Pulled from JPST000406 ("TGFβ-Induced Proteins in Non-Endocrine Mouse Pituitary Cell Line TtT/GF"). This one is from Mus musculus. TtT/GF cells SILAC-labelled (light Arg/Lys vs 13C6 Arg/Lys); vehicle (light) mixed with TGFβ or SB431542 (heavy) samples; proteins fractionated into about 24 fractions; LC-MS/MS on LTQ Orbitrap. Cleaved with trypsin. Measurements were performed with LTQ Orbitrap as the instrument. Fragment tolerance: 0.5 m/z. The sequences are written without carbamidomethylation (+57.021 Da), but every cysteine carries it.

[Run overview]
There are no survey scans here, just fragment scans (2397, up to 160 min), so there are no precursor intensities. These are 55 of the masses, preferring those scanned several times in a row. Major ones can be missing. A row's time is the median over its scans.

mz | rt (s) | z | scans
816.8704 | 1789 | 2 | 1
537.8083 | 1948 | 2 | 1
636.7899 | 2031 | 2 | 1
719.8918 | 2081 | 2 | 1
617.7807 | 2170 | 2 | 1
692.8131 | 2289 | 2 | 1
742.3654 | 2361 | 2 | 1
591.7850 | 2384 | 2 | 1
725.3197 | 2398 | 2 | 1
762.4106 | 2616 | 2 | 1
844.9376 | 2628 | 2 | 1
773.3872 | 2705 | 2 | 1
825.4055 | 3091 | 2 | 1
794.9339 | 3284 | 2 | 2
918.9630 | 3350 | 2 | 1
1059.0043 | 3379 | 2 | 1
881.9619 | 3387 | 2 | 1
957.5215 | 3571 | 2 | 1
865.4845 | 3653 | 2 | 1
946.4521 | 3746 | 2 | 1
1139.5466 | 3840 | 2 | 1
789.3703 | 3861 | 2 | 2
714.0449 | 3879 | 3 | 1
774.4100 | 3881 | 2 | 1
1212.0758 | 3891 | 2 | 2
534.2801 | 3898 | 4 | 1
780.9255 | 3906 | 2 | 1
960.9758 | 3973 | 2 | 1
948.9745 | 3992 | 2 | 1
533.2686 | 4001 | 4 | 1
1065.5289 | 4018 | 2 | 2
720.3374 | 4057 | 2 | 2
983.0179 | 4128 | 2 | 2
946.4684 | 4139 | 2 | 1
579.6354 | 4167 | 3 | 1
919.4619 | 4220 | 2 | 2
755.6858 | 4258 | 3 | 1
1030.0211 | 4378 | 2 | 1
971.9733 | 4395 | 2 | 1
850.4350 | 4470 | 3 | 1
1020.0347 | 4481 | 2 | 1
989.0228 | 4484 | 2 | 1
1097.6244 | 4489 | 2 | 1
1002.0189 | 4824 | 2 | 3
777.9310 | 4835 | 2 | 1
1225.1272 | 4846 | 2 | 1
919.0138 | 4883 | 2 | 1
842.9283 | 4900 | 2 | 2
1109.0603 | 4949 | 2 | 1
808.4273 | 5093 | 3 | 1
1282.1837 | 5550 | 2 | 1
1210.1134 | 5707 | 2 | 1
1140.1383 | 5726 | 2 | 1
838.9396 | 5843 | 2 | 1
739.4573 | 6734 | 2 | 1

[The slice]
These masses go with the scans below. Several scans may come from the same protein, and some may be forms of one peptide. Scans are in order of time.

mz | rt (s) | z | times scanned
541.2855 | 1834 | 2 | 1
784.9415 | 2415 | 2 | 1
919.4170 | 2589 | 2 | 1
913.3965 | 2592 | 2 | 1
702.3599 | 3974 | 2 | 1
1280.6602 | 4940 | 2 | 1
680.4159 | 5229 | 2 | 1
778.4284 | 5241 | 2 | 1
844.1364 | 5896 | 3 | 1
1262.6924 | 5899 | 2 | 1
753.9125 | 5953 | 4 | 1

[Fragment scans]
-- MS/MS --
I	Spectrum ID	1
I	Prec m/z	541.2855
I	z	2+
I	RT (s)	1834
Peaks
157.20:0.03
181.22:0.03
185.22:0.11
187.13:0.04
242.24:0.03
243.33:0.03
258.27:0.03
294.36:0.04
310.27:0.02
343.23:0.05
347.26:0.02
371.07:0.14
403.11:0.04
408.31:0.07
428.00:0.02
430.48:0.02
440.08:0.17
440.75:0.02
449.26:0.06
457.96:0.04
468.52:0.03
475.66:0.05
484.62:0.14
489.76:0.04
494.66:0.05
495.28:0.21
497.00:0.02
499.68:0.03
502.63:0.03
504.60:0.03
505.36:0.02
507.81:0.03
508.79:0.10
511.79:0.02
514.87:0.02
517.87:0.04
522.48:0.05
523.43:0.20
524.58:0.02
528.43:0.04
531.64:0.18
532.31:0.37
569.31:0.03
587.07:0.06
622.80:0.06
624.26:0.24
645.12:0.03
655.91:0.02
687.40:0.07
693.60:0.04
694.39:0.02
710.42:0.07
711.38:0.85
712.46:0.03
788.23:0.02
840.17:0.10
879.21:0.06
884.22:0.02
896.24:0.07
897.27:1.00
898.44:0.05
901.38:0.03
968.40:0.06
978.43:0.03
Matched peaks: 157.20 = a2; 181.22 = y1; 185.22 = b2; 242.24 = b3; 343.23 = a4; 371.07 = b4; 408.31 = y3; 440.08 = b5-H2O; 484.62 = y9++; 495.28 = y4; 532.31 = precursor-H2O++; 569.31 = b6-H2O; 587.07 = b6; 624.26 = y5; 711.38 = y6; 712.46 = y6 M+1; 788.23 = b8; 840.17 = y7; 897.27 = y8; 898.44 = y8 M+1; 901.38 = b9; 968.40 = y9
Peptide call: LAGESESNLR(+6.02) (0.99)
Source protein: Transitional endoplasmic reticulum ATPase (Vcp, Q01853)

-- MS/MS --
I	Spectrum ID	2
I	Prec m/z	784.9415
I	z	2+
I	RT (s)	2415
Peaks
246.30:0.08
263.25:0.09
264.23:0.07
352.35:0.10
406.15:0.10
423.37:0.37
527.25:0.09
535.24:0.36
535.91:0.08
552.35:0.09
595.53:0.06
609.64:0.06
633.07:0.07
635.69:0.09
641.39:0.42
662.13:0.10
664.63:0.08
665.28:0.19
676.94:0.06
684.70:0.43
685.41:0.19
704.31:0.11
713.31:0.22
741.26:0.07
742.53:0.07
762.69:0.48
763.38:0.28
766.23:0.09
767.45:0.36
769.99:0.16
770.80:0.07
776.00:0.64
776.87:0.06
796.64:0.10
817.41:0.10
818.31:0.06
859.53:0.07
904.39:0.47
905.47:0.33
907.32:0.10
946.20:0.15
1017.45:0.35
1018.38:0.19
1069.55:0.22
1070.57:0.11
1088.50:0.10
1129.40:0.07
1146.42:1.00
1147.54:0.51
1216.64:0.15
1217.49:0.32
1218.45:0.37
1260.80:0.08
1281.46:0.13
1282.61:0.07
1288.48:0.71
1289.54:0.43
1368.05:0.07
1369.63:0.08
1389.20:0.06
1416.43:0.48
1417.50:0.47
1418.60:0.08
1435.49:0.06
Matched peaks: 406.15 = y4-NH3; 535.24 = y9++; 552.35 = y5; 641.39 = y11++; 662.13 = b6; 665.28 = y6; 684.70 = y12++; 776.00 = precursor-H2O++; 904.39 = b8; 905.47 = b8 M+1; 907.32 = y8; 1017.45 = b9; 1018.38 = b9 M+1; 1069.55 = y9; 1070.57 = y9 M+1; 1129.40 = b10-NH3; 1146.42 = b10; 1147.54 = b10 M+1; 1217.49 = b11; 1281.46 = y11; 1282.61 = y11 M+1; 1288.48 = b12; 1289.54 = b12 M+1
Peptide call: TVSPDR(+6.02)LELEAAQK(+6.02) (0.99)
Source protein: Importin subunit beta-1 (Kpnb1, P70168)

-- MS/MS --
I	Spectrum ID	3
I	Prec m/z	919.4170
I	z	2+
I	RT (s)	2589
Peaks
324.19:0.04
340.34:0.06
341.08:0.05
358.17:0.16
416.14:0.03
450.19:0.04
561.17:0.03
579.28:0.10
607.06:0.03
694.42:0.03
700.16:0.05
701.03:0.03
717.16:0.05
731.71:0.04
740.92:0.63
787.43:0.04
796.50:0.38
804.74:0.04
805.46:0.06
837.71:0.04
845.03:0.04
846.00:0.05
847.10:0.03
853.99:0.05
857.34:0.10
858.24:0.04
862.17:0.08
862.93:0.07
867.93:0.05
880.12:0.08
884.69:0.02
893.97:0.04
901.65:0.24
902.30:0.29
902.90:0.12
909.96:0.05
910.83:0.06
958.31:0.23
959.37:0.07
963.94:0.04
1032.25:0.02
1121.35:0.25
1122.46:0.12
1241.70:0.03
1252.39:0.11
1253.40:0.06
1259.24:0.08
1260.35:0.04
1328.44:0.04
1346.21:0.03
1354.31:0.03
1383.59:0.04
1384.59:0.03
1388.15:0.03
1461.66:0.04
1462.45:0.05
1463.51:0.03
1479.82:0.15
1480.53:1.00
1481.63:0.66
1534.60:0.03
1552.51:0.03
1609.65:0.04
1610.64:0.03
Matched peaks: 341.08 = b3-NH3; 358.17 = b3; 450.19 = y3; 579.28 = y4; 700.16 = b6-NH3; 717.16 = b6; 740.92 = y11++; 796.50 = y12-H2O++; 857.34 = y6; 858.24 = y6 M+1; 862.17 = b7-H2O; 880.12 = b7; 958.31 = y7; 959.37 = y7 M+1; 1121.35 = y8; 1122.46 = y8 M+1; 1252.39 = y9; 1253.40 = y9 M+1; 1259.24 = b10; 1260.35 = b10 M+1; 1383.59 = y10; 1384.59 = y10 M+1; 1462.45 = y11-H2O; 1480.53 = y11; 1481.63 = y11 M+1; 1609.65 = y12; 1610.64 = y12 M+1
Peptide call: NNEPMMYTYDEYK(+6.02)K(+6.02) (0.99)
Source protein: Collagen alpha-1(VIII) chain (Col8a1, Q00780)

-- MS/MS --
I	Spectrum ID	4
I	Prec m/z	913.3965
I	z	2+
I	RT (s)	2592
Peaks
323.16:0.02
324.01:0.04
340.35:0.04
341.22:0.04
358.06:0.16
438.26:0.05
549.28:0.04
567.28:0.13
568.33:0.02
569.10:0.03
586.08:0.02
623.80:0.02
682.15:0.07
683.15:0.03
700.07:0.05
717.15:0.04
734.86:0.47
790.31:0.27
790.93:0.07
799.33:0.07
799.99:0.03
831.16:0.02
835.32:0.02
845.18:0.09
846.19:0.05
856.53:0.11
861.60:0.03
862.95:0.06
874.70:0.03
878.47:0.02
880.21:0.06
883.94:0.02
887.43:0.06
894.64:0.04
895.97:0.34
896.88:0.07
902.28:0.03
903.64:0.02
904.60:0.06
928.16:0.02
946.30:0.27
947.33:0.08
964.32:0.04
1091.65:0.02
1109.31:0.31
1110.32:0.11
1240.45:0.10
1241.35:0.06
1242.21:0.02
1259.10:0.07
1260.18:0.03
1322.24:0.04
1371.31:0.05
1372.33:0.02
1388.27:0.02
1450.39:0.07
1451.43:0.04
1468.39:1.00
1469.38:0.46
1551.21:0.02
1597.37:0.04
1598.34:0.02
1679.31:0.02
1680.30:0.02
Against scan 3, this peptide measures about 12.04 Da lighter. Recurring here: scan 3's b3, b6 and b7. Moved by the same mass: scan 3's y3 to 438.26, y4 to 567.28, y6 to 845.18, y7 to 946.30, y8 to 1109.31.
Matched peaks: 358.06 = b3; 438.26 = y3; 549.28 = y4-H2O; 567.28 = y4; 568.33 = y4 M+1; 569.10 = b5-NH3; 586.08 = b5; 682.15 = y5; 683.15 = y5 M+1; 700.07 = b6-NH3; 717.15 = b6; 734.86 = y11++; 790.31 = y12-H2O++; 799.33 = y12++; 845.18 = y6; 846.19 = y6 M+1; 856.53 = y13++; 880.21 = b7; 946.30 = y7; 947.33 = y7 M+1; 964.32 = b8-NH3; 1109.31 = y8; 1110.32 = y8 M+1; 1240.45 = y9; 1388.27 = b11; 1450.39 = y11-H2O; 1468.39 = y11; 1469.38 = y11 M+1
Peptide call: NNEPMMYTYDEYKK (0.99)
Source protein: Collagen alpha-1(VIII) chain (Col8a1, Q00780)

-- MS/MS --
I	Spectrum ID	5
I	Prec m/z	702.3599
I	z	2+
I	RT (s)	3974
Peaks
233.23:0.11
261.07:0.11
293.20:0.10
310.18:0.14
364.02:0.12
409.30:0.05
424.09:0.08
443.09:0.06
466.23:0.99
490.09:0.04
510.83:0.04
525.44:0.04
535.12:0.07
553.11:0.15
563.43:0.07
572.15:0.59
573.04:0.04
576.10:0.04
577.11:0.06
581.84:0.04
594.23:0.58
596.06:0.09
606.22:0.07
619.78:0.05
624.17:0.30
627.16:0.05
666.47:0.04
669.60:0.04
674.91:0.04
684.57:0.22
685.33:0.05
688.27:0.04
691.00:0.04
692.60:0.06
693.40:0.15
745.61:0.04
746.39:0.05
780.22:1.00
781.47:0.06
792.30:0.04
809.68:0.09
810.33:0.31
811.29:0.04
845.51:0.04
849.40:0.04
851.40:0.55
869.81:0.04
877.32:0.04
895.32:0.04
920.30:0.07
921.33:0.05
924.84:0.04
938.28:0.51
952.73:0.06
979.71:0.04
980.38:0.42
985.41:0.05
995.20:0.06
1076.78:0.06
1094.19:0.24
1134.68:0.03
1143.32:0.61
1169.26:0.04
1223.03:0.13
Matched peaks: 233.23 = a2; 261.07 = b2; 293.20 = y2-NH3; 310.18 = y2; 409.30 = y3; 424.09 = b3; 466.23 = y4; 535.12 = b4-H2O; 553.11 = b4; 572.15 = y9++; 577.11 = y5-NH3; 594.23 = y5; 606.22 = b5-H2O; 624.17 = b5; 693.40 = precursor-H2O++; 780.22 = y6; 792.30 = b6-H2O; 810.33 = b6; 811.29 = b6 M+1; 851.40 = y7; 920.30 = b7-H2O; 938.28 = b7; 980.38 = y8; 995.20 = b8; 1094.19 = b9; 1143.32 = y9
Peptide call: FIYEAWQGVER(+6.02) (0.99)
Source protein: Mapk-regulated corepressor-interacting protein 1 (Mcrip1, Q3UGS4)

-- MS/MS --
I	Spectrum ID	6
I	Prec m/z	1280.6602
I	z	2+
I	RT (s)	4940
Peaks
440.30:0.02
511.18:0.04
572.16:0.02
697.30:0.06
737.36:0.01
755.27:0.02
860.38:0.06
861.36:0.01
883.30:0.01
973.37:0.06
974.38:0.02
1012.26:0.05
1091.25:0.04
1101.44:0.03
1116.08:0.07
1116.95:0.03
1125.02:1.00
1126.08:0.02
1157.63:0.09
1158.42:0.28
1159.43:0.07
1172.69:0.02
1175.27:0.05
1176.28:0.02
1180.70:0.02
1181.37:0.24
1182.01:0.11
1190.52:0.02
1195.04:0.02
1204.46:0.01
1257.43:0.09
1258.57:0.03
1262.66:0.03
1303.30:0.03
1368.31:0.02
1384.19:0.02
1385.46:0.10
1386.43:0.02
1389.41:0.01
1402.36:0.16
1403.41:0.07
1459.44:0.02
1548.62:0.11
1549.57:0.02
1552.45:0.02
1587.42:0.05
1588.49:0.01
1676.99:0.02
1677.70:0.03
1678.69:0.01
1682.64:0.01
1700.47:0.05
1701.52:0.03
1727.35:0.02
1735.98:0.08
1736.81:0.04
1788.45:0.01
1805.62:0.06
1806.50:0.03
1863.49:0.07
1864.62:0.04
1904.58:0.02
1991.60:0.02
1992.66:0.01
Matched peaks: 511.18 = y5; 697.30 = y7; 860.38 = y8; 861.36 = y8 M+1; 973.37 = y9; 974.38 = y9 M+1; 1012.26 = b9; 1101.44 = y10; 1125.02 = y20++; 1158.42 = y11; 1159.43 = y11 M+1; 1175.27 = b10; 1176.28 = b10 M+1; 1181.37 = y21++; 1257.43 = y12; 1258.57 = y12 M+1; 1303.30 = b11; 1385.46 = y13; 1386.43 = y13 M+1; 1402.36 = b12; 1403.41 = b12 M+1; 1459.44 = b13; 1548.62 = y14; 1549.57 = y14 M+1; 1587.42 = b14; 1588.49 = b14 M+1; 1677.70 = y15; 1678.69 = y15 M+1; 1682.64 = b15-H2O; 1700.47 = b15; 1701.52 = b15 M+1; 1805.62 = y16; 1806.50 = y16 M+1; 1991.60 = y18; 1992.66 = y18 M+1
Peptide call: VVLPCSVQEYQVGQLYSVAEASK(+6.02) (0.99)
Source protein: Phosphatidylinositol transfer protein beta isoform (Pitpnb, P53811)

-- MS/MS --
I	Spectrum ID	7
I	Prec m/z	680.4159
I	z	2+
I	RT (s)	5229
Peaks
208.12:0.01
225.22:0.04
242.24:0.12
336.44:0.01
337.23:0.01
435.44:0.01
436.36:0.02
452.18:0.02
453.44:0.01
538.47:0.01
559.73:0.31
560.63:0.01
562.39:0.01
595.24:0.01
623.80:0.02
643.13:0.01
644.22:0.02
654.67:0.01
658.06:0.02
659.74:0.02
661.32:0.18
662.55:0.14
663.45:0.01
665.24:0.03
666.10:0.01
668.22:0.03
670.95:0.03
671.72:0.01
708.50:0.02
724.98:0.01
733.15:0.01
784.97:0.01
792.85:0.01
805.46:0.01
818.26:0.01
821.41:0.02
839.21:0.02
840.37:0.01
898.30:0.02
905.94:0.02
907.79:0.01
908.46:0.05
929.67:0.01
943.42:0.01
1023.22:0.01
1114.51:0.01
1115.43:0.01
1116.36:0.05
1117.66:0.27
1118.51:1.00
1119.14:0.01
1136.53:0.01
Matched peaks: 225.22 = b2-NH3; 242.24 = b2; 559.73 = y10++; 821.41 = y7; 908.46 = y8; 1118.51 = y10
Peptide call: IQPLSLEELLAK(+6.02) (0.99)
Source protein: Probable ATP-dependent RNA helicase DDX23 (Ddx23, D3Z0M9)

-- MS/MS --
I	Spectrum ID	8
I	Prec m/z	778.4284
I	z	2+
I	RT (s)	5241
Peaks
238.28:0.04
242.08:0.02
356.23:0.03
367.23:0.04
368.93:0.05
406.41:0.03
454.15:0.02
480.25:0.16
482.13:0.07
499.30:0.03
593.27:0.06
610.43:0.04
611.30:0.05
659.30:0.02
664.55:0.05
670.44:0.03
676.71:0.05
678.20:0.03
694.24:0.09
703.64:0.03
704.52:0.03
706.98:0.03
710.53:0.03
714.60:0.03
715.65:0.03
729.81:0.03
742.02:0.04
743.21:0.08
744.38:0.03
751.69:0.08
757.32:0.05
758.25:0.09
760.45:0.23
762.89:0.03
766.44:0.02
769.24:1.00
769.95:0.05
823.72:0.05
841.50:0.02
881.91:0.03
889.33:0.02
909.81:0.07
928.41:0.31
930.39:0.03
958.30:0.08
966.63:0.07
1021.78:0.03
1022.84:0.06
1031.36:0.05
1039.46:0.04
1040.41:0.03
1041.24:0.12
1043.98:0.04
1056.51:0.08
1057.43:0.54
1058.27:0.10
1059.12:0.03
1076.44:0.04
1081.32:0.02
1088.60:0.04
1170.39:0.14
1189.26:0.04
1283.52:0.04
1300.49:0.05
Matched peaks: 367.23 = y3; 368.93 = b4-NH3; 480.25 = y4; 482.13 = b5-NH3; 499.30 = b5; 593.27 = y5; 611.30 = b6-NH3; 694.24 = y6; 757.32 = b7-H2O; 758.25 = b7-NH3; 769.24 = precursor-H2O++; 928.41 = y8; 1039.46 = y9-H2O; 1057.43 = y9; 1058.27 = y9 M+1; 1076.44 = b10; 1170.39 = y10; 1283.52 = y11; 1300.49 = b12-H2O
Peptide call: QGSLIEFSTILEGR(+6.02) (0.99)
Source protein: Wolframin (Wfs1, P56695)

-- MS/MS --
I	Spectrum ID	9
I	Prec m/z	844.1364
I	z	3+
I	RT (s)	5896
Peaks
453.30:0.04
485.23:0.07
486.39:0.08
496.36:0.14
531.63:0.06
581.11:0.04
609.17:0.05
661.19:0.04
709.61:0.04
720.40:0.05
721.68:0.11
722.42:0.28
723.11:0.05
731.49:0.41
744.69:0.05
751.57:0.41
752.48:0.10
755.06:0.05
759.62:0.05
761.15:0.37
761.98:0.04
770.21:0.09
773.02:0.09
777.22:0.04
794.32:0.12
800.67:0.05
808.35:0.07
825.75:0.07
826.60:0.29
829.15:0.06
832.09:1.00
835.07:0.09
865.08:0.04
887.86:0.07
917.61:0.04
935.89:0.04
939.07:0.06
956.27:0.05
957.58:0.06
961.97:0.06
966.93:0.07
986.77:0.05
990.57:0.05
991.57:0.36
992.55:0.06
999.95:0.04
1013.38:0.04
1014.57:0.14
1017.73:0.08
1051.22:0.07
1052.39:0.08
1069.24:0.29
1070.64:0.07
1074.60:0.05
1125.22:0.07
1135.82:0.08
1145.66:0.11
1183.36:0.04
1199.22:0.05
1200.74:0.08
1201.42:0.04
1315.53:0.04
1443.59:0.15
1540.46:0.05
Matched peaks: 485.23 = b4; 496.36 = y4; 722.42 = y15-H2O++; 731.49 = y15++; 761.15 = b15-H2O++; 770.21 = b15++; 966.93 = y19++; 991.57 = y9; 992.55 = y9 M+1; 1014.57 = y20-H2O++; 1069.24 = b9; 1074.60 = b21++; 1125.22 = b22++
Peptide call: QIGWLTEQLPSGGTAPTLALLTEK(+6.02) (0.90)
Source protein: Alpha-1-syntrophin (Snta1, Q61234)

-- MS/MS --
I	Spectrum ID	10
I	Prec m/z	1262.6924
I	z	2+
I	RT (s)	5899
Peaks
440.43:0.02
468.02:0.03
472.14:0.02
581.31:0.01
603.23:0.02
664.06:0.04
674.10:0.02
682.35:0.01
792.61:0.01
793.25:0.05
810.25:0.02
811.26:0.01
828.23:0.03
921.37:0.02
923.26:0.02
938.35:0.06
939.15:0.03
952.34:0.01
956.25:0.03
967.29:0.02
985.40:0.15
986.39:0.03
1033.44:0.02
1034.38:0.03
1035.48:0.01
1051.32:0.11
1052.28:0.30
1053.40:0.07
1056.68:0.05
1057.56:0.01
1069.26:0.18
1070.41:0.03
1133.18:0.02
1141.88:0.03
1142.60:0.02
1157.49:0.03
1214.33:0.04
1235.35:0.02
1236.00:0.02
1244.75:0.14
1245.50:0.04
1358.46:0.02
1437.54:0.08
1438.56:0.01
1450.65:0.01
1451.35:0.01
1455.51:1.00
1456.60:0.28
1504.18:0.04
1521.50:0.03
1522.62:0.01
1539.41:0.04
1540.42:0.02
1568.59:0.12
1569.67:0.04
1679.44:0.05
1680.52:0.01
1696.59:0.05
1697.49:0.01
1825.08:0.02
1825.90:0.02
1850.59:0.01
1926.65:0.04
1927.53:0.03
Matched peaks: 468.02 = b4-NH3; 674.10 = y6; 810.25 = b7-H2O; 828.23 = b7; 938.35 = b8-H2O; 956.25 = b8; 967.29 = y9-H2O; 985.40 = y9; 986.39 = y9 M+1; 1051.32 = b9-H2O; 1052.28 = b9-NH3; 1053.40 = b9-NH3 M+1; 1069.26 = b9; 1070.41 = b9 M+1; 1141.88 = y22++; 1157.49 = y11; 1214.33 = y12; 1235.35 = b11-H2O; 1358.46 = y14; 1437.54 = y15-H2O; 1455.51 = y15; 1456.60 = y15 M+1; 1521.50 = b15-H2O; 1539.41 = b15; 1540.42 = b15 M+1; 1568.59 = y16; 1569.67 = y16 M+1; 1696.59 = y17; 1697.49 = y17 M+1; 1825.90 = y18; 1926.65 = y19; 1927.53 = y19 M+1
Peptide call: QIGWLTEQLPSGGTAPTLALLTEK (0.99)
Source protein: Alpha-1-syntrophin (Snta1, Q61234)

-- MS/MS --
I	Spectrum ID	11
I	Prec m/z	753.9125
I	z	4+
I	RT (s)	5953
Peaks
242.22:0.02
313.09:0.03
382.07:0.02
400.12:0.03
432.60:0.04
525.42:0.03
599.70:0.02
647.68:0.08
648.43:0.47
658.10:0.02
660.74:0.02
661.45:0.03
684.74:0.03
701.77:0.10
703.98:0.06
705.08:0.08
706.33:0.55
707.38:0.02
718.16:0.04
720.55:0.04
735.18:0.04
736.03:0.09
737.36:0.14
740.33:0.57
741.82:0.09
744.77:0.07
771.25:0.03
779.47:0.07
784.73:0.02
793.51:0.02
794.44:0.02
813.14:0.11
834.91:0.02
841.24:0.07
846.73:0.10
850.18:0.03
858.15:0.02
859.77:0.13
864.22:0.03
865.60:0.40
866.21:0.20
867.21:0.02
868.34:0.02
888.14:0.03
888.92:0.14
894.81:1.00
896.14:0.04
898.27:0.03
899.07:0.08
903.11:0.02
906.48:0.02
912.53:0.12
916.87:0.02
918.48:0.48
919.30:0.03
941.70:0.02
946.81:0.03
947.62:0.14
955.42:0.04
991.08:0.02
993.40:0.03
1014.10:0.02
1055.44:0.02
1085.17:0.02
Matched peaks: 313.09 = b4-H2O; 400.12 = b5-H2O; 525.42 = y4; 648.43 = y11++; 705.08 = y12++; 737.36 = b15-H2O++; 741.82 = y19+++; 813.14 = y21+++; 859.77 = b17++; 866.21 = y23+++; 888.92 = y24-H2O+++; 894.81 = y24+++; 918.48 = y25+++; 947.62 = b19-H2O++ or y26+++
Peptide call: DGSASGTTLLEALDCILPPTR(+6.02)PTDK(+6.02)PLR(+6.02) (0.99)
Source protein: Elongation factor 1-alpha 1 (Eef1a1, P10126)

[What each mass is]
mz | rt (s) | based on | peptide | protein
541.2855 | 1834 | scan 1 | LAGESESNLR(+6.02) | Vcp
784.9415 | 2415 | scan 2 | TVSPDR(+6.02)LELEAAQK(+6.02) | Kpnb1
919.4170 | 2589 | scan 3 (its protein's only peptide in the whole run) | NNEPMMYTYDEYK(+6.02)K(+6.02) | Col8a1 (rests on one peptide)
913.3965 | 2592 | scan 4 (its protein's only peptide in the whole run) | NNEPMMYTYDEYKK | Col8a1 (rests on one peptide)
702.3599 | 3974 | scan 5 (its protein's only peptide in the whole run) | FIYEAWQGVER(+6.02) | Mcrip1 (rests on one peptide)
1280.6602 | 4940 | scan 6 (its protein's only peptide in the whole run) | VVLPCSVQEYQVGQLYSVAEASK(+6.02) | Pitpnb (rests on one peptide)
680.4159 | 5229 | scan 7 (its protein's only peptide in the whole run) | IQPLSLEELLAK(+6.02) | Ddx23 (rests on one peptide)
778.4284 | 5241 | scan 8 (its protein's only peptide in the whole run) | QGSLIEFSTILEGR(+6.02) | Wfs1 (rests on one peptide)
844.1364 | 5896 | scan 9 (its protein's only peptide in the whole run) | QIGWLTEQLPSGGTAPTLALLTEK(+6.02) | Snta1 (rests on one peptide)
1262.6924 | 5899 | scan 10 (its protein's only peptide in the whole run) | QIGWLTEQLPSGGTAPTLALLTEK | Snta1 (rests on one peptide)
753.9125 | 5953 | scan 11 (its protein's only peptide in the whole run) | DGSASGTTLLEALDCILPPTR(+6.02)PTDK(+6.02)PLR(+6.02) | Eef1a1 (rests on one peptide)